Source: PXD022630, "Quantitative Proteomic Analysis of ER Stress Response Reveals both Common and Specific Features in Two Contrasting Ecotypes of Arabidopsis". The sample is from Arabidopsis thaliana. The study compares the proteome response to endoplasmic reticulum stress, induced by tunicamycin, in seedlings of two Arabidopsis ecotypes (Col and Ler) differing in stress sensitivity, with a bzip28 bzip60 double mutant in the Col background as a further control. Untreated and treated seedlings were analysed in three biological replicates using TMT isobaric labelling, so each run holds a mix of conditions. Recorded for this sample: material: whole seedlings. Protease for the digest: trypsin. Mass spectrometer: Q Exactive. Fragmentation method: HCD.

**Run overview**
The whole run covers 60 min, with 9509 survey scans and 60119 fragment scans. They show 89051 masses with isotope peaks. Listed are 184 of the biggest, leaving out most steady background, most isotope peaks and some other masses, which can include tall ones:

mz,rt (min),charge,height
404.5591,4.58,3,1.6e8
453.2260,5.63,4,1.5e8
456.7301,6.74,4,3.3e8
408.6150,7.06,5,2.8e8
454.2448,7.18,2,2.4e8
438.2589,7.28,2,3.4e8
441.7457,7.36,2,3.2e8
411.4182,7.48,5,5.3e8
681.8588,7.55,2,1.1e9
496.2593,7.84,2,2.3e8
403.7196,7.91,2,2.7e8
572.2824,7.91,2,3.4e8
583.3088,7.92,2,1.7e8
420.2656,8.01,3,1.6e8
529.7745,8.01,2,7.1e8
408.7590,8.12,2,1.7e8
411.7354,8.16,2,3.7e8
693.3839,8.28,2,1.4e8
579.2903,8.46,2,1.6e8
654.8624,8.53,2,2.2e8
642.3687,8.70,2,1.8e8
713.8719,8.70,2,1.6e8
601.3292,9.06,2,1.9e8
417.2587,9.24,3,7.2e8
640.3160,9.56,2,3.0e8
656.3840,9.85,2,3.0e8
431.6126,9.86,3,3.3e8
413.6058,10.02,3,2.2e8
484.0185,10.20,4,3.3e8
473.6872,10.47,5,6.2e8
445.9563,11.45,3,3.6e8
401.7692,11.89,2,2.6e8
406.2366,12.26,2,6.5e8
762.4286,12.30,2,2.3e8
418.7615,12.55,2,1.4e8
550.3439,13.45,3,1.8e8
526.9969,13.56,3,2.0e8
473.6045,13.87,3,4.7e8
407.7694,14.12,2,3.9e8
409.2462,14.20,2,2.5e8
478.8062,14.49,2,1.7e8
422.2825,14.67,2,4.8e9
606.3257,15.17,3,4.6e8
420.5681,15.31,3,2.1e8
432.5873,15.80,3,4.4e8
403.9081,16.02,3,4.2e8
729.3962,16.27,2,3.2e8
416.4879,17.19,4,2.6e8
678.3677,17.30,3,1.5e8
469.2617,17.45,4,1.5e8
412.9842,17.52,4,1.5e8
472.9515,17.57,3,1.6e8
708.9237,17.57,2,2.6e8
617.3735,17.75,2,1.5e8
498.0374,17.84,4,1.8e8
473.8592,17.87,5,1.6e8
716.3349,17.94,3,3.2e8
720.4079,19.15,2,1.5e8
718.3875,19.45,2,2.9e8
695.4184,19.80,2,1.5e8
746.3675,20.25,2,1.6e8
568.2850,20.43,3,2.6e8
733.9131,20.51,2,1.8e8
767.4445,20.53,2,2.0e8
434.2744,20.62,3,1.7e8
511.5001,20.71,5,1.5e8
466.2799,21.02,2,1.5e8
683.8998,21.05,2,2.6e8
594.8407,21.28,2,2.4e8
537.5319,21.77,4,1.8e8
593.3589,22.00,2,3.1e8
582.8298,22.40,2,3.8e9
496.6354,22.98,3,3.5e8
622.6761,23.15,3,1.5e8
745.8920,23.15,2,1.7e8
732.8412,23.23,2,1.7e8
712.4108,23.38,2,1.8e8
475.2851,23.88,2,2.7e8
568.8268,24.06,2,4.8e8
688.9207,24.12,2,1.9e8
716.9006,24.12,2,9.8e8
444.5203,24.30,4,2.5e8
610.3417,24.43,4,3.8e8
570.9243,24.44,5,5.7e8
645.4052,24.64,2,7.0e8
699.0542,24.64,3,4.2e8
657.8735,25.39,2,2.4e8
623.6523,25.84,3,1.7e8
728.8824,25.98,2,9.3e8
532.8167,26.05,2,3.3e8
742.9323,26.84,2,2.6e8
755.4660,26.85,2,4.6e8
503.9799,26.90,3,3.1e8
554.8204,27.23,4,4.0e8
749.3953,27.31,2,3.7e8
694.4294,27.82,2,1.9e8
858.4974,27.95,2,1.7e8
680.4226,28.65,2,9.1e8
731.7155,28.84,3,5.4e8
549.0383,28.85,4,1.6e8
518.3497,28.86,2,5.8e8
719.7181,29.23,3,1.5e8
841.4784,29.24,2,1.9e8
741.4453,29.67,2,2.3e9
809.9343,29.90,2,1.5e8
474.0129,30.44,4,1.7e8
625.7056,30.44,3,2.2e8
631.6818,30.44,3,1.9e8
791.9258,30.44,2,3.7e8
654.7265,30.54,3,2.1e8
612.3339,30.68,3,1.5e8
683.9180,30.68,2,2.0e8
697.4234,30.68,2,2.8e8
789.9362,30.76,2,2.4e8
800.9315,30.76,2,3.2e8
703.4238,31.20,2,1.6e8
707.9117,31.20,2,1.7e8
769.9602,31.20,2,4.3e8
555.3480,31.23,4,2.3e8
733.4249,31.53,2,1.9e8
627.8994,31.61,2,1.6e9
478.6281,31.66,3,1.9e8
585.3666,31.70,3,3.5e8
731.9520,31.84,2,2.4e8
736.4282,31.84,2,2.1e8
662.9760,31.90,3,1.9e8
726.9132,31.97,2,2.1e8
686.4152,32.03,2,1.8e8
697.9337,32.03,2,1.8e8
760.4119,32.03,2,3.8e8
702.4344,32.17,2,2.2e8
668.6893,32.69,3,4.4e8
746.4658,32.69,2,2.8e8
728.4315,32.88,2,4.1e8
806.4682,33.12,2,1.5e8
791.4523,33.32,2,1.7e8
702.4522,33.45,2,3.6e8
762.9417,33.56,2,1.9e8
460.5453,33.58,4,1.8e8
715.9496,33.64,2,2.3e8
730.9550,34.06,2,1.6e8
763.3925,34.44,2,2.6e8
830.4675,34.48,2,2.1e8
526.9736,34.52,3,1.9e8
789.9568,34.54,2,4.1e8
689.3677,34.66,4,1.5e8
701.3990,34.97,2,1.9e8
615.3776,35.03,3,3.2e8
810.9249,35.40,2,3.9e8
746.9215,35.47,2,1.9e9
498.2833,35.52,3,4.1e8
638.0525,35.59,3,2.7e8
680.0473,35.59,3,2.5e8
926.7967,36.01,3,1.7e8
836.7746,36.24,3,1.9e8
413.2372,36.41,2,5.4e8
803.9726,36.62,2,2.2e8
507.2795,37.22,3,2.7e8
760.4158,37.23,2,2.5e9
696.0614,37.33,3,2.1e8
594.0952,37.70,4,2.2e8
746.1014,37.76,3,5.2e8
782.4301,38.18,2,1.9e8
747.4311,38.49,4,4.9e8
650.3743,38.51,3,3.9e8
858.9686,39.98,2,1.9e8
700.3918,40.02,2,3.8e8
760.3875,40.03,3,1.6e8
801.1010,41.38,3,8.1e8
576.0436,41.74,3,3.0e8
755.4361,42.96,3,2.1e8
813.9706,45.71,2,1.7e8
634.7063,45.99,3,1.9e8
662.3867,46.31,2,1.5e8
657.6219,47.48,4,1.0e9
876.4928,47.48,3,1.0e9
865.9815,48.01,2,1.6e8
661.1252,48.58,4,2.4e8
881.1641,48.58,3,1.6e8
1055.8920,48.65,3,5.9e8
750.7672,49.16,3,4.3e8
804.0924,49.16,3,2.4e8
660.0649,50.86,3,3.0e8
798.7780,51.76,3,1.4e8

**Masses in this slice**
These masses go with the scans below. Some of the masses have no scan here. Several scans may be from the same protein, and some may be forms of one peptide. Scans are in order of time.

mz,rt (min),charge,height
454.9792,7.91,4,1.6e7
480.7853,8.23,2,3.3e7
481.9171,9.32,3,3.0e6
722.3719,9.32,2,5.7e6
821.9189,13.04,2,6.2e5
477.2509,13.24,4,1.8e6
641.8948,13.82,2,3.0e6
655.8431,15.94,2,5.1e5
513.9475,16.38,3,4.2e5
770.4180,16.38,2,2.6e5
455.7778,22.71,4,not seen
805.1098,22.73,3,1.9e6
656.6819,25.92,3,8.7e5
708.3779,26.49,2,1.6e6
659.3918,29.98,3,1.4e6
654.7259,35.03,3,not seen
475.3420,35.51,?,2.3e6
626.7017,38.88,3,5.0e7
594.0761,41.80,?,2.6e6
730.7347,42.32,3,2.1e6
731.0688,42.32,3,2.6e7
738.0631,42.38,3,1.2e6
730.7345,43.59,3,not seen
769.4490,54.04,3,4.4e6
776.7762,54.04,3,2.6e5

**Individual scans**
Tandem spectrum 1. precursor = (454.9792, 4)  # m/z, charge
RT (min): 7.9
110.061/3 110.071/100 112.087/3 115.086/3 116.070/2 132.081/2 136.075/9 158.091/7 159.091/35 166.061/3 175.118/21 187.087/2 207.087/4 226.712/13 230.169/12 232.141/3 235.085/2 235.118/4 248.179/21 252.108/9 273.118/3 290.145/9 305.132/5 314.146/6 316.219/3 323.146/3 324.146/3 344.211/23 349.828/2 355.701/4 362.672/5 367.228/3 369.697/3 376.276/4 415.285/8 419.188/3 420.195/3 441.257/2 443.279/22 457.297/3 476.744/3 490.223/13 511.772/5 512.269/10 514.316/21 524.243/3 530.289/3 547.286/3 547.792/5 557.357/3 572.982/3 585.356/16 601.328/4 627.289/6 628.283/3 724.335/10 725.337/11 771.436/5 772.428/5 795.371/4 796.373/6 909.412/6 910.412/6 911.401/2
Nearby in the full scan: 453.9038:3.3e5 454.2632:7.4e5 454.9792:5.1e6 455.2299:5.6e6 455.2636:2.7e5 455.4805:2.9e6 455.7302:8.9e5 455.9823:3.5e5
Peptide: [TMT6plex]-NVAAWHNAPHAEDR (confidence 99%)
Explained peaks: 110.071 = imm H, 112.087 = imm R-NH3, 158.091 = y1-NH3, 159.091 = imm W, 175.118 = y1, 230.169 = whole tag, 235.118 = internal PH, 252.108 = internal HN, 273.118 = y2-NH3, 290.145 = y2, 314.146 = y5 2+, 316.219 = a1, 323.146 = internal HNA, 324.146 = internal WH, 344.211 = b1, 362.672 = y6 2+, 415.285 = a2, 419.188 = y3, 420.195 = internal HNAP, 443.279 = b2, 490.223 = y4, 511.772 = b7 2+, 514.316 = b3, 547.286 = b8 2+, 557.357 = a4, 585.356 = b4, 627.289 = y5, 628.283 = y5 iso1, 724.335 = y6, 771.436 = b5, 772.428 = b5 iso1, 795.371 = y7, 909.412 = y8, 910.412 = y8 iso1, 911.401 = y8 iso2

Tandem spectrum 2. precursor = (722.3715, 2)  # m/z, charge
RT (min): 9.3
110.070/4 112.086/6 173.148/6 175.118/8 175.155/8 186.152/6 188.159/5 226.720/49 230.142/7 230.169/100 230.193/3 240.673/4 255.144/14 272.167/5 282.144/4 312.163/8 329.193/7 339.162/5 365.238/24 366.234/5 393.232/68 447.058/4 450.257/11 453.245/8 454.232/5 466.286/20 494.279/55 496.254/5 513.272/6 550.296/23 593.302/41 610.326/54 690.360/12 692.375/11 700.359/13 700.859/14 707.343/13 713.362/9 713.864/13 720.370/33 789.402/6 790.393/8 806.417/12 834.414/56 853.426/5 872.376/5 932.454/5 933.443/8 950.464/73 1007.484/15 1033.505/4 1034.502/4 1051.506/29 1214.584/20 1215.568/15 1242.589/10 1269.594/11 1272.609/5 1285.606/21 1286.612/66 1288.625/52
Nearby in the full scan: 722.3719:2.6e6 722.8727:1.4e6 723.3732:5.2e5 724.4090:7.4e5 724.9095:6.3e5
Peptide: [TMT6plex]-YTPENPPSGPR (confidence 99%)
Explained peaks: 112.086 = imm R-NH3, 175.118 = y1, 230.169 = whole tag, 255.144 = y2-NH3, 272.167 = y2, 282.144 = internal PPS, 312.163 = y3-NH3, 329.193 = y3, 339.162 = internal PPSG, 365.238 = a1, 393.232 = b1, 466.286 = a2, 494.279 = b2, 496.254 = y5-NH3, 513.272 = y5, 593.302 = y6-NH3, 610.326 = y6, 692.375 = a4, 707.343 = y7-NH3, 713.362 = precursor-H2O 2+, 713.864 = precursor-NH3 2+, 720.370 = b4, 806.417 = a5, 834.414 = b5, 853.426 = y8, 932.454 = y9-H2O, 933.443 = y9-NH3, 950.464 = y9, 1033.505 = y10-H2O, 1034.502 = y10-NH3, 1051.506 = y10

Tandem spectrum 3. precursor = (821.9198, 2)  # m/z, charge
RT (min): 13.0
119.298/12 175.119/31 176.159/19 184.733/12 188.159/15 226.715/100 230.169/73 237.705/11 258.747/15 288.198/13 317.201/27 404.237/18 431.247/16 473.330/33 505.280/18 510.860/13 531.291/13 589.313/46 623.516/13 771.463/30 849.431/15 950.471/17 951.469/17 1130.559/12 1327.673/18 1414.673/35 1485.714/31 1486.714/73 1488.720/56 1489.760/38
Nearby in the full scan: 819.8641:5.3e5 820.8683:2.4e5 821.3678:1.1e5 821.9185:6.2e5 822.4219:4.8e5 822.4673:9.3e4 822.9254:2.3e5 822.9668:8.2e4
Peptide: [TMT6plex]-SGGASPYTYQNLR (confidence 99%)
Explained peaks: 175.119 = y1, 230.169 = whole tag, 288.198 = y2, 317.201 = b1, 431.247 = b3, 589.313 = b5, 849.431 = b7, 950.471 = b8, 951.469 = b8 iso1

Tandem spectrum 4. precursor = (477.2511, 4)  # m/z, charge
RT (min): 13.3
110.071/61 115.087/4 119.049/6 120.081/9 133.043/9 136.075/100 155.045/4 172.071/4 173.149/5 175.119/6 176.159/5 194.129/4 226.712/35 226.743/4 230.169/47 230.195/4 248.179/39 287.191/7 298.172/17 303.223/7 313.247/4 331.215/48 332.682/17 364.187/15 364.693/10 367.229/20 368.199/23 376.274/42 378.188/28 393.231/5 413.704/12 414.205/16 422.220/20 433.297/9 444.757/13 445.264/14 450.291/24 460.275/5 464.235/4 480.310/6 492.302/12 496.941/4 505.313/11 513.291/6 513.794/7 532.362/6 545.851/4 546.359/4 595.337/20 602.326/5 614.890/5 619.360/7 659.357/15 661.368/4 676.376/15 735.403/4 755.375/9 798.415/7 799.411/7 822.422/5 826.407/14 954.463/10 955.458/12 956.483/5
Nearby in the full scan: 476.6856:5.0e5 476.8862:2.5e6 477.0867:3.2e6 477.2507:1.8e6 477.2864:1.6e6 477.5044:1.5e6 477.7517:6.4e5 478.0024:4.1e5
Peptide: [TMT6plex]-HIDC[Carbamidomethyl]AQIYGNEK[TMT6plex] (confidence 99%)
Explained peaks: 110.071 = imm H, 133.043 = imm C(cam), 136.075 = imm Y, 172.071 = internal GN, 230.169 = whole tag, 298.172 = b3 2+, 367.229 = b1, 376.274 = y1, 378.188 = b4 2+, 413.704 = b5 2+, 480.310 = b2, 505.313 = y2, 595.337 = b3, 602.326 = y3-NH3, 619.360 = y3, 659.357 = y4-NH3, 676.376 = y4, 755.375 = b4, 798.415 = a5, 799.411 = a5 iso1, 822.422 = y5-NH3, 826.407 = b5, 954.463 = b6

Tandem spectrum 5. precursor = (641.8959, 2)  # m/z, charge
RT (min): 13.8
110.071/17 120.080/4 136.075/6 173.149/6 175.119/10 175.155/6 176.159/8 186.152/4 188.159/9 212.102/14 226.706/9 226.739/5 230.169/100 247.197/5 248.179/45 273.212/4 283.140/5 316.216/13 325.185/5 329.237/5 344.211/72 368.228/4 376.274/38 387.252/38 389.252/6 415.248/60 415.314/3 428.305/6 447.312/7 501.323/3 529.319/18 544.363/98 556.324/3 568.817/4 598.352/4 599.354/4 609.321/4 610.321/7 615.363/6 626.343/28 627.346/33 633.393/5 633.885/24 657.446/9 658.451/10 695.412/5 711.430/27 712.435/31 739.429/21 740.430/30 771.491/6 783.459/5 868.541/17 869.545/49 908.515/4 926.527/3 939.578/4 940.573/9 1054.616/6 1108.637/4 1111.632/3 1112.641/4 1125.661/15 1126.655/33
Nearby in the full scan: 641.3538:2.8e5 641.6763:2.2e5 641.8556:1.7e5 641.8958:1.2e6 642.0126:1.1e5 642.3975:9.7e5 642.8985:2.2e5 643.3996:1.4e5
Peptide: [TMT6plex]-NAPNIPAK[TMT6plex] (confidence 99%)
Explained peaks: 212.102 = internal PN, 230.169 = whole tag, 283.140 = internal APN, 316.216 = a1, 325.185 = internal PNI, 344.211 = b1, 376.274 = y1, 387.252 = a2, 415.248 = b2, 447.312 = y2, 544.363 = y3, 598.352 = a4, 609.321 = b4-NH3, 626.343 = b4, 657.446 = y4, 711.430 = a5, 739.429 = b5, 771.491 = y5, 868.541 = y6, 939.578 = y7

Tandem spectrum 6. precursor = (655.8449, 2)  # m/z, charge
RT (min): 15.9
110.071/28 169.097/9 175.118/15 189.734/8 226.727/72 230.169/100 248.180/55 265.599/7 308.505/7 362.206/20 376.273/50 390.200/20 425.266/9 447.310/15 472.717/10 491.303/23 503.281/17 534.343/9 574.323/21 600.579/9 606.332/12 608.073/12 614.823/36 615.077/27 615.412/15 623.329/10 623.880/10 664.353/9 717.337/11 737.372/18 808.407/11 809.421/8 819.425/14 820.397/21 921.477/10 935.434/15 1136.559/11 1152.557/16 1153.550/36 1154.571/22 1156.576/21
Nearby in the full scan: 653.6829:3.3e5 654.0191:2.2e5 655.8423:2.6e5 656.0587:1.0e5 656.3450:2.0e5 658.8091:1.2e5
Peptide: [TMT6plex]-C[Carbamidomethyl]LAMDDK[TMT6plex] (confidence 99%)
Explained peaks: 230.169 = whole tag, 362.206 = a1, 376.273 = y1, 390.200 = b1, 491.303 = y2, 503.281 = b2, 574.323 = b3, 606.332 = y3, 737.372 = y4, 808.407 = y5, 809.421 = y5 iso1, 820.397 = b5, 921.477 = y6, 935.434 = b6

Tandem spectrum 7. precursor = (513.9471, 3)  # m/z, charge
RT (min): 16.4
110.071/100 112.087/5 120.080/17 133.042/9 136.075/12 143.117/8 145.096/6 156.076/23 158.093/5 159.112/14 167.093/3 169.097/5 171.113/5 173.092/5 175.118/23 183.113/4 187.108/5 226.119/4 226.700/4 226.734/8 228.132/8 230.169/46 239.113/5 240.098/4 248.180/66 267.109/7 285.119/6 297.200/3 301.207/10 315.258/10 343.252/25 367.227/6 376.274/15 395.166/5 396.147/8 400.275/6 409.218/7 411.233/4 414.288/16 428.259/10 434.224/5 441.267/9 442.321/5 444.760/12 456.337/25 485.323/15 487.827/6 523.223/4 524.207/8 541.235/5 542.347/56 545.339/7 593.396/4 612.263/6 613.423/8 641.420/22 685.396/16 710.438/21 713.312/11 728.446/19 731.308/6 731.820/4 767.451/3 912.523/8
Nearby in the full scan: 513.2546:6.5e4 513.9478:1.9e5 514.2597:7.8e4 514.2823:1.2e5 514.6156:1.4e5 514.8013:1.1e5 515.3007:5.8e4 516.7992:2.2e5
Peptide: [TMT6plex]-AIAGVSVTAQQEH (confidence 99%)
Explained peaks: 110.071 = imm H, 145.096 = internal TA-CO, 156.076 = y1, 159.112 = internal VS-CO, 169.097 = internal VS-H2O, 173.092 = internal TA, 187.108 = internal VS, 228.132 = internal AGV, 230.169 = whole tag, 267.109 = y2-H2O, 285.119 = y2, 301.207 = b1, 395.166 = y3-H2O, 396.147 = y3-NH3, 414.288 = b2, 485.323 = b3, 523.223 = y4-H2O, 524.207 = y4-NH3, 541.235 = y4, 542.347 = b4, 612.263 = y5, 613.423 = a5, 641.420 = b5, 710.438 = b6-H2O, 713.312 = y6, 728.446 = b6

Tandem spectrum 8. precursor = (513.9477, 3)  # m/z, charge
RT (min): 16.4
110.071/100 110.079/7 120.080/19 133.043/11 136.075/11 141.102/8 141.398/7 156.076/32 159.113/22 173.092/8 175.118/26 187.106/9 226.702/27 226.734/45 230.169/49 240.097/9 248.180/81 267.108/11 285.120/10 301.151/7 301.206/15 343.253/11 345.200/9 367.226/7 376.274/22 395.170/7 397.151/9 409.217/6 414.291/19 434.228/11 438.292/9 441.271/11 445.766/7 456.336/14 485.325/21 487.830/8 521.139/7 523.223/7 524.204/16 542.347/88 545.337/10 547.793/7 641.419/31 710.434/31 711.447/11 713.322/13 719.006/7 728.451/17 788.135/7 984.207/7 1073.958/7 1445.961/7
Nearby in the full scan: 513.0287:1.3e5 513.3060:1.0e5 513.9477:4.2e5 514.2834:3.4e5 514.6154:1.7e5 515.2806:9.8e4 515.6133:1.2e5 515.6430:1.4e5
The same precursor as scan 7 and at about the same time. The peaks in common include scan 7's b2, b3, b4, b5, b6, y1, y2 and y6.
Peptide: [TMT6plex]-AIAGVSVTAQQEH (confidence 99%)
Explained peaks: 110.071 = imm H, 156.076 = y1, 159.113 = internal VS-CO, 173.092 = internal TA, 187.106 = internal VS, 230.169 = whole tag, 267.108 = y2-H2O, 285.120 = y2, 301.151 = internal TAQ, 301.206 = b1, 395.170 = y3-H2O, 414.291 = b2, 485.325 = b3, 523.223 = y4-H2O, 524.204 = y4-NH3, 542.347 = b4, 641.419 = b5, 710.434 = b6-H2O, 711.447 = b6-H2O iso1, 713.322 = y6, 728.451 = b6

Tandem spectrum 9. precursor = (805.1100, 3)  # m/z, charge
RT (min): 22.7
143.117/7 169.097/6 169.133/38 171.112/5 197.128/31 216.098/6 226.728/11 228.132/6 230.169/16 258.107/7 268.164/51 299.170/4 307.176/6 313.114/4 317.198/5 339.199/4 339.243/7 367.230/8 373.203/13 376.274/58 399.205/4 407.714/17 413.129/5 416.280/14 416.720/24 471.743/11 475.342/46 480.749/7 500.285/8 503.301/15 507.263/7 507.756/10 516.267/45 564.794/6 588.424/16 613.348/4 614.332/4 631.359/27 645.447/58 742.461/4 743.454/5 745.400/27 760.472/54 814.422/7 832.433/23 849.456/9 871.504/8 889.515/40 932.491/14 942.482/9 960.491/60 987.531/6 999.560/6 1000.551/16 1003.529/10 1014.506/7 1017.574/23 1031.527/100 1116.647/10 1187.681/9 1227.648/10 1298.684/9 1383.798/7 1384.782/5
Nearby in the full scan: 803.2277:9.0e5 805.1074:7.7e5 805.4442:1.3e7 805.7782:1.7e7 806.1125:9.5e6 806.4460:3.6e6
Peptide: [TMT6plex]-SVSQNSQAPVAVQENGLVK[TMT6plex] (confidence 90%)
Explained peaks: 143.117 = internal VA-CO, 169.097 = internal AP, 169.133 = internal PV-CO, 171.112 = internal VA, 197.128 = internal PV, 216.098 = internal SQ, 228.132 = internal VQ, 230.169 = whole tag, 258.107 = internal QE, 268.164 = internal APV, 299.170 = internal AVQ, 317.198 = b1, 339.199 = internal APVA, 367.230 = internal PVAV, 376.274 = y1, 475.342 = y2, 500.285 = y7-NH3 2+, 503.301 = b3, 588.424 = y3, 613.348 = b4-H2O, 614.332 = b4-NH3, 631.359 = b4, 645.447 = y4, 742.461 = y5-NH3, 745.400 = b5, 814.422 = b6-H2O, 832.433 = b6, 871.504 = y6-NH3, 932.491 = a7, 942.482 = b7-H2O, 960.491 = b7, 1003.529 = a8, 1014.506 = b8-NH3, 1031.527 = b8, 1227.648 = b10, 1298.684 = b11

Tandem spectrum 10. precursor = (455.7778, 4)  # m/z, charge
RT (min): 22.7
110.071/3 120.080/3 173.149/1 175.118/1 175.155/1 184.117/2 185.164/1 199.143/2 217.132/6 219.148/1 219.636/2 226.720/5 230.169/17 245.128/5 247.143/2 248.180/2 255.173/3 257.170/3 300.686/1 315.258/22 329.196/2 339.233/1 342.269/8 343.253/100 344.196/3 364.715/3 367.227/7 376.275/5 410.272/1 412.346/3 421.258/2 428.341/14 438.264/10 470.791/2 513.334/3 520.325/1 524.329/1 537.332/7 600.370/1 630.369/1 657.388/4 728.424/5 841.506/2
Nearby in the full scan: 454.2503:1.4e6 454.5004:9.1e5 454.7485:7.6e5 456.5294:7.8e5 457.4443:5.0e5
Peptide: [TMT6plex]-HAVPFVVLAGSHK[TMT6plex] (confidence 99%)
Explained peaks: 110.071 = imm H, 120.080 = imm F, 184.117 = b1 2+, 219.636 = b2 2+, 230.169 = whole tag, 257.170 = y2 2+, 300.686 = y3 2+, 329.196 = y4 2+, 339.233 = a1, 344.196 = internal VPF, 364.715 = y5 2+, 367.227 = b1, 376.275 = y1, 410.272 = a2, 421.258 = y6 2+, 438.264 = b2, 470.791 = y7 2+, 513.334 = y2, 520.325 = y8 2+, 537.332 = b3, 600.370 = y3, 657.388 = y4, 728.424 = y5, 841.506 = y6

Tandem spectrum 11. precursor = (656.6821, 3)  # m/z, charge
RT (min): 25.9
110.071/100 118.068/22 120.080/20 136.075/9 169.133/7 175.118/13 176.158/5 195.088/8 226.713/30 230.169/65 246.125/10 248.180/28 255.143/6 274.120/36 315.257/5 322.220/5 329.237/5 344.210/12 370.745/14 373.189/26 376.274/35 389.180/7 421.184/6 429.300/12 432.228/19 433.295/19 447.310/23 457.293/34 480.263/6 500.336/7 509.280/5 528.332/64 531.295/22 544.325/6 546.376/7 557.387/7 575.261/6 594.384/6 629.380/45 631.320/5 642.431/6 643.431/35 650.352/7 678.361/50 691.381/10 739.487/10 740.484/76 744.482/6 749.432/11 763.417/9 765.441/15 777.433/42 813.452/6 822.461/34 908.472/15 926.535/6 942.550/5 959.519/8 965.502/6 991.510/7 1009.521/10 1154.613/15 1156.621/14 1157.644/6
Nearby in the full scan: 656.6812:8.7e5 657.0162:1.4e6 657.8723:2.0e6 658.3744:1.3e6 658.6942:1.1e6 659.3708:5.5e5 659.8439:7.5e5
Peptide: [TMT6plex]-SDVFVMTHGGNFAK[TMT6plex] (confidence 99%)
Explained peaks: 110.071 = imm H, 120.080 = imm F, 230.169 = whole tag, 376.274 = y1, 429.300 = y2-H2O, 432.228 = b2, 447.310 = y2, 480.263 = y7 2+, 531.295 = b3, 594.384 = y3, 678.361 = b4, 749.432 = a5, 765.441 = y5, 777.433 = b5, 822.461 = y6, 908.472 = b6, 959.519 = y7, 991.510 = b7-H2O, 1009.521 = b7

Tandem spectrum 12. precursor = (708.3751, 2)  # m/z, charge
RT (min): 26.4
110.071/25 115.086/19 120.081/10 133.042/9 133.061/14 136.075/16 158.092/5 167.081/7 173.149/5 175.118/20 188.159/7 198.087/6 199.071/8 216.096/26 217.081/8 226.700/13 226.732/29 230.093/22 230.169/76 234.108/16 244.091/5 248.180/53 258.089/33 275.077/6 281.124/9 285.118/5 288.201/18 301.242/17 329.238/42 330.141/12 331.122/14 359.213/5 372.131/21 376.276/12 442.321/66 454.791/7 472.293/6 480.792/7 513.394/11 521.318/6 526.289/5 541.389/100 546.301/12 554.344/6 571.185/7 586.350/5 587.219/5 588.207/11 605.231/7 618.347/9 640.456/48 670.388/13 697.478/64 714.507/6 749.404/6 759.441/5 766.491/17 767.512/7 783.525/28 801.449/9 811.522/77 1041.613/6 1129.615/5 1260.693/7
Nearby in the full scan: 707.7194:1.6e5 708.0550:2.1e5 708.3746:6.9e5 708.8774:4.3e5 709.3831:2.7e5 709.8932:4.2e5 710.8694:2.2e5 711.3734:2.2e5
Peptide: [TMT6plex]-VLVVGNPC[Carbamidomethyl]NTN (confidence 99%)
Explained peaks: 133.042 = imm C(cam), 133.061 = y1, 216.096 = y2-H2O, 217.081 = y2-NH3, 230.093 = internal PC[Carbamidomethyl]-CO, 230.169 = whole tag, 234.108 = y2, 258.089 = internal PC[Carbamidomethyl], 275.077 = internal C[Carbamidomethyl]N, 301.242 = a1, 329.238 = b1, 330.141 = y3-H2O, 331.122 = y3-NH3, 372.131 = internal NPC[Carbamidomethyl], 442.321 = b2, 513.394 = a3, 541.389 = b3, 587.219 = y5-H2O, 588.207 = y5-NH3, 605.231 = y5, 640.456 = b4, 697.478 = b5, 783.525 = a6, 811.522 = b6

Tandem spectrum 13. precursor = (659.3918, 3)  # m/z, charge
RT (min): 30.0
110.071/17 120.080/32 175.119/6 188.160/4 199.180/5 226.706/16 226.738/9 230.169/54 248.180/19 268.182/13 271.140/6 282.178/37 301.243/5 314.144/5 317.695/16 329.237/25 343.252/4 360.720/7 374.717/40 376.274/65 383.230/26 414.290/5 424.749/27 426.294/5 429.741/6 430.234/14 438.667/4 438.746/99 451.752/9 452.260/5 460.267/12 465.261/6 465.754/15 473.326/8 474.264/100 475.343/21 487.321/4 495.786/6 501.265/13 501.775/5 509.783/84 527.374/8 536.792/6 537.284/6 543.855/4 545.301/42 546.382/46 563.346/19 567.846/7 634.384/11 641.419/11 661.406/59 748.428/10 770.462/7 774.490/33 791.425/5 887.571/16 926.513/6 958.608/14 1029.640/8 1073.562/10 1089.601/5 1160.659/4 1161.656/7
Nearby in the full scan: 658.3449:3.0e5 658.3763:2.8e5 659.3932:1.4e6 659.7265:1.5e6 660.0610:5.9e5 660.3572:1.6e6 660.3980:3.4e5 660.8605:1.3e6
Peptide: [TMT6plex]-VPHANQAAALIDAVK[TMT6plex] (confidence 99%)
Explained peaks: 110.071 = imm H, 230.169 = whole tag, 271.140 = internal QAA, 282.178 = b3 2+, 301.243 = a1, 314.144 = internal ANQ, 317.695 = b4 2+, 329.237 = b1, 374.717 = b5 2+, 376.274 = y1, 426.294 = b2, 429.741 = b6-H2O 2+, 430.234 = b6-NH3 2+, 438.746 = b6 2+, 465.261 = b7-H2O 2+, 465.754 = b7-NH3 2+, 474.264 = b7 2+, 475.343 = y2, 501.265 = b8-NH3 2+, 501.775 = b8-NH3 2+ iso1, 509.783 = b8 2+, 536.792 = b9-NH3 2+, 537.284 = b9-NH3 2+ iso1, 545.301 = b9 2+, 546.382 = y3, 563.346 = b3, 634.384 = b4, 661.406 = y4, 748.428 = b5, 774.490 = y5, 887.571 = y6, 958.608 = y7, 1029.640 = y8, 1089.601 = b9

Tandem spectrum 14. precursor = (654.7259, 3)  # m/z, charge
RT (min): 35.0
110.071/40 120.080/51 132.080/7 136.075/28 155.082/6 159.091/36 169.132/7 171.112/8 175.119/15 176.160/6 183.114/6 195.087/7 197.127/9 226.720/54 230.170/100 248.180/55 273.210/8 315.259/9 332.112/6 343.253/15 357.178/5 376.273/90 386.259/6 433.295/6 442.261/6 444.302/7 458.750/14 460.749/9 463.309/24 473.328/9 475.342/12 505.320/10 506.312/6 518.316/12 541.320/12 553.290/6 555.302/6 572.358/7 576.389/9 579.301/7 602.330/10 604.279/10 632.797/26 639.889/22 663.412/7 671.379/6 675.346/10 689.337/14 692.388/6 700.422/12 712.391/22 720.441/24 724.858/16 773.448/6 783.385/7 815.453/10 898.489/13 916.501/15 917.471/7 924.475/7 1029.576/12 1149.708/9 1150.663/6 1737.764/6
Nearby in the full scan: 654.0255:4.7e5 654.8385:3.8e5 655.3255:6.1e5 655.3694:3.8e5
Peptide: [TMT6plex]-ITQQDTLVIGSLSK[TMT6plex] isolated at M+1 (confidence 99%)
Explained peaks: 230.170 = whole tag, 315.259 = a1, 343.253 = b1, 376.273 = y1, 444.302 = b2, 463.309 = y2, 572.358 = b3, 576.389 = y3, 663.412 = y4, 700.422 = b4, 720.441 = y5, 815.453 = b5, 898.489 = b6-H2O, 916.501 = b6, 1029.576 = b7

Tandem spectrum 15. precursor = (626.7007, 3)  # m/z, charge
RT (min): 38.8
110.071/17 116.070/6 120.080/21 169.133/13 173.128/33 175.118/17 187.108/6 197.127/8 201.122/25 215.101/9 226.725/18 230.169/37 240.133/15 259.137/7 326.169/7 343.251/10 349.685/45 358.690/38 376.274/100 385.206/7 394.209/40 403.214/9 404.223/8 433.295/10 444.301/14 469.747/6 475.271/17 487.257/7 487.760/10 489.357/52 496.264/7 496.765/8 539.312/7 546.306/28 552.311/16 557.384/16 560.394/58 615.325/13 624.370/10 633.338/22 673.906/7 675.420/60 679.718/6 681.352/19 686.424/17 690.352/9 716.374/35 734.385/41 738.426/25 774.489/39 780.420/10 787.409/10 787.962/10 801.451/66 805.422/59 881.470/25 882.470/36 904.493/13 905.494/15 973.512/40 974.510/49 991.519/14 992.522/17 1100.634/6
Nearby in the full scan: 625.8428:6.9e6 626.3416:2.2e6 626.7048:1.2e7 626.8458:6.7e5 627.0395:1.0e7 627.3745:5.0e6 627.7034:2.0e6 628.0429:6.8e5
Peptide: [TMT6plex]-SSAASTAVSIVDAIK[TMT6plex] (confidence 99%)
Explained peaks: 173.128 = internal SI-CO, 187.108 = internal VS, 201.122 = internal SI, 215.101 = internal VD, 230.169 = whole tag, 376.274 = y1, 475.271 = b3, 489.357 = y2, 546.306 = b4, 560.394 = y3, 615.325 = b5-H2O, 633.338 = b5, 675.420 = y4, 716.374 = b6-H2O, 734.385 = b6, 774.489 = y5, 787.409 = b7-H2O, 805.422 = b7, 904.493 = b8, 973.512 = b9-H2O, 991.519 = b9, 992.522 = b9 iso1

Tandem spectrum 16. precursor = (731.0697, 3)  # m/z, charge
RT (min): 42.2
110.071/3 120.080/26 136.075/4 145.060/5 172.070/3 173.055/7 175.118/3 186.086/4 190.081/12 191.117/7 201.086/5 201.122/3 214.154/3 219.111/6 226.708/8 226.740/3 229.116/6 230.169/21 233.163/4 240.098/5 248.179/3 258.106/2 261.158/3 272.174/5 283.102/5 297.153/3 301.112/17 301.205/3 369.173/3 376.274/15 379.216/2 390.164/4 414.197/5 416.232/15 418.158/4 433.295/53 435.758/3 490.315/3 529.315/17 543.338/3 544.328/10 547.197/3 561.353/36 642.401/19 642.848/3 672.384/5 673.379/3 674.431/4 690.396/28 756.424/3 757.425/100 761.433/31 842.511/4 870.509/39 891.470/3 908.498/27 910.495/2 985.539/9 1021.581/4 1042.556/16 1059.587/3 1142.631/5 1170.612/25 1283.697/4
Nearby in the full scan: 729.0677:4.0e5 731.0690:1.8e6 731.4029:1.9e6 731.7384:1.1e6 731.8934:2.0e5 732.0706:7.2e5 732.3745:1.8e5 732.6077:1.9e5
Peptide: [TMT6plex]-ADLLDIN[Deamidated]GQIFAEQGK[TMT6plex] (confidence 99%)
Explained peaks: 120.080 = imm F, 145.060 = internal N[Deamidated]G-CO, 173.055 = internal N[Deamidated]G, 186.086 = internal GQ, 191.117 = internal FA-CO, 201.086 = internal AE, 201.122 = internal DL-CO, 219.111 = internal FA, 229.116 = internal DL, 230.169 = whole tag, 233.163 = internal IF-CO, 240.098 = internal EQ-H2O, 258.106 = internal EQ, 261.158 = internal IF, 301.112 = internal N[Deamidated]GQ, 301.205 = b1, 376.274 = y1, 414.197 = internal IN[Deamidated]GQ, 416.232 = b2, 433.295 = y2, 529.315 = b3, 543.338 = y3-H2O, 544.328 = y3-NH3, 561.353 = y3, 642.401 = b4, 672.384 = y4-H2O, 673.379 = y4-H2O iso1, 690.396 = y4, 757.425 = b5, 761.433 = y5, 842.511 = a6, 870.509 = b6, 891.470 = y6-NH3, 908.498 = y6, 985.539 = b7, 1021.581 = y7, 1042.556 = b8, 1142.631 = a9, 1170.612 = b9, 1283.697 = b10

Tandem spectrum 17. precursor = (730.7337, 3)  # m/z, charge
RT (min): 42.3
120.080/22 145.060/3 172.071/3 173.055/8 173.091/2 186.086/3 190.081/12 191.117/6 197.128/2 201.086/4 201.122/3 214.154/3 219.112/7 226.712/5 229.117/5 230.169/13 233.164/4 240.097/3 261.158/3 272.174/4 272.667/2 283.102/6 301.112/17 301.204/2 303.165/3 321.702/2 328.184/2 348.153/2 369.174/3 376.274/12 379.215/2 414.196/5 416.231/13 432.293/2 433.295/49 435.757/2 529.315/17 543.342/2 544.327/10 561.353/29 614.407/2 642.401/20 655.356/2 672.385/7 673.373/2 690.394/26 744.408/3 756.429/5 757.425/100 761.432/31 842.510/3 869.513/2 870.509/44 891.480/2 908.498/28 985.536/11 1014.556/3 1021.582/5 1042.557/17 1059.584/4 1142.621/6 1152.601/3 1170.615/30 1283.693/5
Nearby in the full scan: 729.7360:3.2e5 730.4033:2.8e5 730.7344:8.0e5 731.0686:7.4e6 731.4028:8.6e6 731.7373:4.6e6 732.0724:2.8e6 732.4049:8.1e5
Compared with scan 16, this peptide measures about 1.01 Da lighter. Shared peaks include that scan's b6, y1, y2, y3, y4, y5, y6 and y7.
Peptide: [TMT6plex]-ADLLDINGQIFAEQGK[TMT6plex] (confidence 90%)
Explained peaks: 120.080 = imm F, 172.071 = internal NG, 173.091 = internal AE-CO, 186.086 = internal GQ, 191.117 = internal FA-CO, 201.086 = internal AE, 201.122 = internal DL-CO, 219.112 = internal FA, 229.117 = internal DL, 230.169 = whole tag, 233.164 = internal IF-CO, 261.158 = internal IF, 272.667 = y3-NH3 2+, 301.204 = b1, 348.153 = internal FAE, 376.274 = y1, 416.231 = b2, 433.295 = y2, 529.315 = b3, 543.342 = y3-H2O, 544.327 = y3-NH3, 561.353 = y3, 614.407 = a4, 642.401 = b4, 672.385 = y4-H2O, 673.373 = y4-NH3, 690.394 = y4, 744.408 = y5-NH3, 757.425 = b5, 761.432 = y5, 842.510 = a6, 870.509 = b6, 891.480 = y6-NH3, 908.498 = y6, 1021.582 = y7, 1152.601 = b9-NH3

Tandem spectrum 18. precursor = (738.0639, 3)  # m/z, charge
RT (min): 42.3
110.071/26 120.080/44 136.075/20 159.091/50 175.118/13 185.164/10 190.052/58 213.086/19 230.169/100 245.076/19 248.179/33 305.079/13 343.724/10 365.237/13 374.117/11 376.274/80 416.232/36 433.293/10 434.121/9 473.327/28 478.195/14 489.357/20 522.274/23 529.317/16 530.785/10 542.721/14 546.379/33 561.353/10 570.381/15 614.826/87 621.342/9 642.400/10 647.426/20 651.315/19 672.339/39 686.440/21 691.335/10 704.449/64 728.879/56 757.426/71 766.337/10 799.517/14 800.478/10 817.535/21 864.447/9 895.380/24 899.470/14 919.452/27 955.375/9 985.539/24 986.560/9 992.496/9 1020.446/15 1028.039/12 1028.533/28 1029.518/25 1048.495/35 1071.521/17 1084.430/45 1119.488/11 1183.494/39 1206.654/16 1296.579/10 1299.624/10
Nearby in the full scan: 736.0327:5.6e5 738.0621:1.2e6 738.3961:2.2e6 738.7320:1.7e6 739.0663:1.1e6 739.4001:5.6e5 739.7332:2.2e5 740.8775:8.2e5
Against scan 17, the neutral mass is about 21.99 Da heavier. Shared peaks include that scan's b2, b3, b4, b5, y1, y2 and y3.
Peptide: [TMT6plex]-ADLLDINGQIFAEQGK[TMT6plex] plus a sodium ion in place of a proton (+21.982 Da), site not determined (confidence 90%)
Explained peaks: 120.080 = imm F, 230.169 = whole tag, 376.274 = y1, 416.232 = b2, 433.293 = y2, 529.317 = b3, 561.353 = y3, 614.826 = y9 2+, 642.400 = b4, 757.426 = b5

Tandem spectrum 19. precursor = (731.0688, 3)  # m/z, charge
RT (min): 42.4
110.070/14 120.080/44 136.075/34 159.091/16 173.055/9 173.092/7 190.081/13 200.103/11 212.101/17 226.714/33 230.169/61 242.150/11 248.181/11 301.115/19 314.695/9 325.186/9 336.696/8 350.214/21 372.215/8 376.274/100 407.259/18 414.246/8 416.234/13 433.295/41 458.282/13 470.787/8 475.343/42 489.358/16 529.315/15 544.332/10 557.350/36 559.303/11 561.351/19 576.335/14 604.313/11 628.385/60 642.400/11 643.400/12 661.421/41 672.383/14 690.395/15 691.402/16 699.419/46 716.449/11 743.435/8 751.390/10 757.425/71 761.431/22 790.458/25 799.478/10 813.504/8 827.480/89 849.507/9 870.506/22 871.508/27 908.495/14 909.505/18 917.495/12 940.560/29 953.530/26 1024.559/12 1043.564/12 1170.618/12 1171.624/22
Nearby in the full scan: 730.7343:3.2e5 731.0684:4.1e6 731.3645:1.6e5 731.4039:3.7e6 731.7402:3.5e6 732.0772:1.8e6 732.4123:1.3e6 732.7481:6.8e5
The same precursor as scan 16 and at about the same time. Shared peaks include that scan's b6, b9, y1, y2, y3, y4, y5 and y6.
Peptide: [TMT6plex]-ADLLDIN[Deamidated]GQIFAEQGK[TMT6plex] (confidence 90%) or [TMT6plex]-ADLLDINGQ[Deamidated]IFAEQGK[TMT6plex] (confidence 5%)
The fragments leave the site open.
Explained peaks (first sequence): 120.080 = imm F, 230.169 = whole tag, 301.115 = internal N[Deamidated]GQ, 336.696 = y4-H2O 2+, 372.215 = y5-H2O 2+, 376.274 = y1, 416.234 = b2, 433.295 = y2, 529.315 = b3, 544.332 = y3-NH3, 561.351 = y3, 642.400 = b4, 672.383 = y4-H2O, 690.395 = y4, 757.425 = b5, 761.431 = y5, 870.506 = b6, 908.495 = y6, 1170.618 = b9

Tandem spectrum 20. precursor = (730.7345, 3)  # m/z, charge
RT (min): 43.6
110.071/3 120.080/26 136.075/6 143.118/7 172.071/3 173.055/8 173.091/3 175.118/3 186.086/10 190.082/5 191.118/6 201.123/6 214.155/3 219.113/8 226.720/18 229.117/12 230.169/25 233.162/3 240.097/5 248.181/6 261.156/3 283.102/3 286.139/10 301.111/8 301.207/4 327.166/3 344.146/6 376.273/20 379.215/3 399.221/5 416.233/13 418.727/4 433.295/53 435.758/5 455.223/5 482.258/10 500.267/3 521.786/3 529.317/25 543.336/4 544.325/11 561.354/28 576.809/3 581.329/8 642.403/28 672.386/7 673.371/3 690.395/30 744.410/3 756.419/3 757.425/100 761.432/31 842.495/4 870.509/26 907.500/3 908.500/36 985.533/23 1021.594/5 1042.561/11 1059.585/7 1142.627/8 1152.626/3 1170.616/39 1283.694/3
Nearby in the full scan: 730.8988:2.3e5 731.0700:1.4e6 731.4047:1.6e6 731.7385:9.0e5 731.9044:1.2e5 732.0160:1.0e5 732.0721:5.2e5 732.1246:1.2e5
Same precursor as scan 17. Recurring here: that scan's b5, b6, y1, y2, y3, y4, y5 and y6.
Peptide: [TMT6plex]-ADLLDINGQIFAEQGK[TMT6plex] (confidence 90%)
Explained peaks: 120.080 = imm F, 172.071 = internal NG, 186.086 = internal GQ, 191.118 = internal FA-CO, 201.123 = internal DL-CO, 219.113 = internal FA, 229.117 = internal DL, 230.169 = whole tag, 233.162 = internal IF-CO, 261.156 = internal IF, 301.207 = b1, 376.273 = y1, 416.233 = b2, 433.295 = y2, 529.317 = b3, 543.336 = y3-H2O, 544.325 = y3-NH3, 561.354 = y3, 642.403 = b4, 672.386 = y4-H2O, 673.371 = y4-NH3, 690.395 = y4, 744.410 = y5-NH3, 757.425 = b5, 761.432 = y5, 870.509 = b6, 908.500 = y6

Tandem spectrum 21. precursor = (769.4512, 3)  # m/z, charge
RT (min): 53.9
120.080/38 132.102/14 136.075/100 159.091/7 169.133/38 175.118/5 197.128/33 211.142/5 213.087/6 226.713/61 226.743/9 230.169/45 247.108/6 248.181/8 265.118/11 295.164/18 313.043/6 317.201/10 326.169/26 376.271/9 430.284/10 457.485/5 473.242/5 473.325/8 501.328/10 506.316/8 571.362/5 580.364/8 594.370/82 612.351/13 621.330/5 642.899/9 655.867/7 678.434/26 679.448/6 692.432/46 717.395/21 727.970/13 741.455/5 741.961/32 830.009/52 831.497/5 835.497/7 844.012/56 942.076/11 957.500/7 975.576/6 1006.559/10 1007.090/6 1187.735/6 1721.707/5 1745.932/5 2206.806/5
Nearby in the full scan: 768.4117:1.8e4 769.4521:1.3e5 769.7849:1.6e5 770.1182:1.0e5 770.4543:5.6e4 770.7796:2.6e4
Peptide: [TMT6plex]-SLASEIK[TMT6plex]PVVGFPVEYL (confidence 99%)
Explained peaks: 120.080 = imm F, 132.102 = y1, 136.075 = imm Y, 169.133 = internal PV-CO, 197.128 = internal PV, 230.169 = whole tag, 295.164 = y2, 317.201 = b1, 326.169 = internal PVE, 430.284 = b2, 473.242 = internal FPVE, 473.325 = a3, 501.328 = b3, 594.370 = b7 2+, 642.899 = b8 2+, 692.432 = b9 2+, 717.395 = b5, 741.961 = b10 2+, 835.497 = b12-NH3 2+, 844.012 = b12 2+, 942.076 = b14 2+, 1187.735 = b7

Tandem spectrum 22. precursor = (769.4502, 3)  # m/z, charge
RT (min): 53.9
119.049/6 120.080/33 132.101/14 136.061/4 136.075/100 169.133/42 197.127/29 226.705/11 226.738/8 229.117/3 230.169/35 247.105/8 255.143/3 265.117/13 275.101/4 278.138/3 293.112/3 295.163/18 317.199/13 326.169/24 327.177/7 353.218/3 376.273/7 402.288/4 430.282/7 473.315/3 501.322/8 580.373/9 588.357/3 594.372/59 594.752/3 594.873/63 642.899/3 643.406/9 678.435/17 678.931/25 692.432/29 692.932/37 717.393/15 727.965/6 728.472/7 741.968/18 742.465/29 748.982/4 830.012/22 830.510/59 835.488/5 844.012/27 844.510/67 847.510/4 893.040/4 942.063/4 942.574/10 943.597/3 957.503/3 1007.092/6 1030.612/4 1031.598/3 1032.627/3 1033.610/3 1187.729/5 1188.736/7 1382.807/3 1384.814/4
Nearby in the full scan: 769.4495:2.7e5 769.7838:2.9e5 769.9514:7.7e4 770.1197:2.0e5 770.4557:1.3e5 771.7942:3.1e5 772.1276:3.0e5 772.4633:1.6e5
Same precursor as scan 21 and at about the same time. The peaks in common include that scan's b7 2+, b8 2+, b9 2+, b10 2+, b12 2+, b14 2+, y1 and y2.
Peptide: [TMT6plex]-SLASEIK[TMT6plex]PVVGFPVEYL (confidence 99%)
Explained peaks: 120.080 = imm F, 132.101 = y1, 136.075 = imm Y, 169.133 = internal PV-CO, 197.127 = internal PV, 229.117 = internal VE, 230.169 = whole tag, 265.117 = internal EY-CO, 275.101 = internal EY-H2O, 293.112 = internal EY, 295.163 = y2, 317.199 = b1, 326.169 = internal PVE, 327.177 = internal PVE iso1, 353.218 = internal PVVG, 402.288 = a2, 430.282 = b2, 501.322 = b3, 588.357 = b4, 594.372 = b7 2+, 594.873 = b7 2+ iso1, 642.899 = b8 2+, 692.432 = b9 2+, 692.932 = b9 2+ iso1, 717.393 = b5, 741.968 = b10 2+, 742.465 = b10 2+ iso1, 835.488 = b12-NH3 2+, 844.012 = b12 2+, 942.063 = b14 2+, 1187.729 = b7, 1188.736 = b7 iso1

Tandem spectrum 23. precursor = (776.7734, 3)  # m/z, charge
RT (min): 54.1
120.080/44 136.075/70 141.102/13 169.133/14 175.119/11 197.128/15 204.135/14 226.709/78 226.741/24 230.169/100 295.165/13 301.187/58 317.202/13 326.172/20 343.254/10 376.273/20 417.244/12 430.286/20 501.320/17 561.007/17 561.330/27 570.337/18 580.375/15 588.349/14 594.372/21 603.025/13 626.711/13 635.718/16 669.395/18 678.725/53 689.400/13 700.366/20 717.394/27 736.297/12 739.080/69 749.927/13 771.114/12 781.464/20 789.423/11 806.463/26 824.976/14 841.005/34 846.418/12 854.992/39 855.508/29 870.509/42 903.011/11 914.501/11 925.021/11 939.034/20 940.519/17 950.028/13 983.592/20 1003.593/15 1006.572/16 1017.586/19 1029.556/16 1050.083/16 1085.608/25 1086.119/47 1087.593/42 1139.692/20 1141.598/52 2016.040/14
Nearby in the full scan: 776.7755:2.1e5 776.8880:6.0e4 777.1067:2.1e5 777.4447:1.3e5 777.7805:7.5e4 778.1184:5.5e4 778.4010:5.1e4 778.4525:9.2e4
Peptide: no reliable match

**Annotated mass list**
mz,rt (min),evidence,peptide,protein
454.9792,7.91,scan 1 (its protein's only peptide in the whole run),[TMT6plex]-NVAAWHNAPHAEDR,hypothetical protein (A0A7G2EIX0) (rests on one peptide)
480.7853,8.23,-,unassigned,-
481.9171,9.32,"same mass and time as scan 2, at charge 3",[TMT6plex]-YTPENPPSGPR,At1g06690
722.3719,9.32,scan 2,[TMT6plex]-YTPENPPSGPR,At1g06690
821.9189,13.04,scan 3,[TMT6plex]-SGGASPYTYQNLR,OTU5
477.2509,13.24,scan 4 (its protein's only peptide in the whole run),[TMT6plex]-HIDC[Carbamidomethyl]AQIYGNEK[TMT6plex],AKR4C10 (or a close relative) (rests on one peptide)
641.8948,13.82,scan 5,[TMT6plex]-NAPNIPAK[TMT6plex],At5g58330
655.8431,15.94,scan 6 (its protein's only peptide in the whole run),[TMT6plex]-C[Carbamidomethyl]LAMDDK[TMT6plex],At3g53970 (rests on one peptide)
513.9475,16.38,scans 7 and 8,[TMT6plex]-AIAGVSVTAQQEH,OTU5
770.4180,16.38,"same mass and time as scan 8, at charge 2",[TMT6plex]-AIAGVSVTAQQEH,OTU5
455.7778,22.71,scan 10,[TMT6plex]-HAVPFVVLAGSHK[TMT6plex],hypothetical protein (A0A7G2EKQ1)
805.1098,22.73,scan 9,[TMT6plex]-SVSQNSQAPVAVQENGLVK[TMT6plex],At5g58330
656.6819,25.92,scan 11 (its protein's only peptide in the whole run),[TMT6plex]-SDVFVMTHGGNFAK[TMT6plex],PAGR (rests on one peptide)
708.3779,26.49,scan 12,[TMT6plex]-VLVVGNPC[Carbamidomethyl]NTN,At5g58330
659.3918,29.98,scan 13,[TMT6plex]-VPHANQAAALIDAVK[TMT6plex],hypothetical protein (A0A7G2EKQ1)
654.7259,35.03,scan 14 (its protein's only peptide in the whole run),[TMT6plex]-ITQQDTLVIGSLSK[TMT6plex] isolated at M+1,hypothetical protein (A0A7G2EIX0) (rests on one peptide)
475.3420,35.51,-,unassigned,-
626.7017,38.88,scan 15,[TMT6plex]-SSAASTAVSIVDAIK[TMT6plex],At5g58330
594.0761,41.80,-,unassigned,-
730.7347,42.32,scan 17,[TMT6plex]-ADLLDINGQIFAEQGK[TMT6plex],At5g58330
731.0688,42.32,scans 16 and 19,[TMT6plex]-ADLLDIN[Deamidated]GQIFAEQGK[TMT6plex],At5g58330
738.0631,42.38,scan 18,[TMT6plex]-ADLLDINGQIFAEQGK[TMT6plex] with a sodium ion in place of a proton (+21.982 Da); the site is not settled,At5g58330
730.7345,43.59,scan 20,[TMT6plex]-ADLLDINGQIFAEQGK[TMT6plex],At5g58330
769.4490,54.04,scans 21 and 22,[TMT6plex]-SLASEIK[TMT6plex]PVVGFPVEYL,At1g06690
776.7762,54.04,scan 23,unassigned,-

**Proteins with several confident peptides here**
- Scans 1 and 14: 2 peptides of hypothetical protein (AT9943_LOCUS10295, A0A7G2EIX0). These scans cover residues 137-150 and 2288-2301 of its 3277 residues.
- Scans 2, 21 and 22: 2 peptides of Uncharacterized oxidoreductase At1g06690, chloroplastic (At1g06690, Q94A68). These scans cover residues 274-284 and 361-377 of its 377 residues.
- Scans 3, 7 and 8: 2 peptides of OVARIAN TUMOR DOMAIN-containing deubiquitinating enzyme 5 (OTU5, Q9LYC7). These scans cover residues 118-130 and 205-217 of its 332 residues.
- Scans 5, 9, 12, 15, 16, 17, 18, 19 and 20: 5 peptides of Malate dehydrogenase [NADP], chloroplastic (At5g58330, Q8H1E2). These scans cover residues 54-72, 194-209, 221-231, 238-245 and 332-346 of its 443 residues.
- Scans 10 and 13: 2 peptides of hypothetical protein (AT9943_LOCUS10370, A0A7G2EKQ1). These scans cover residues 43-57 and 311-323 of its 1276 residues.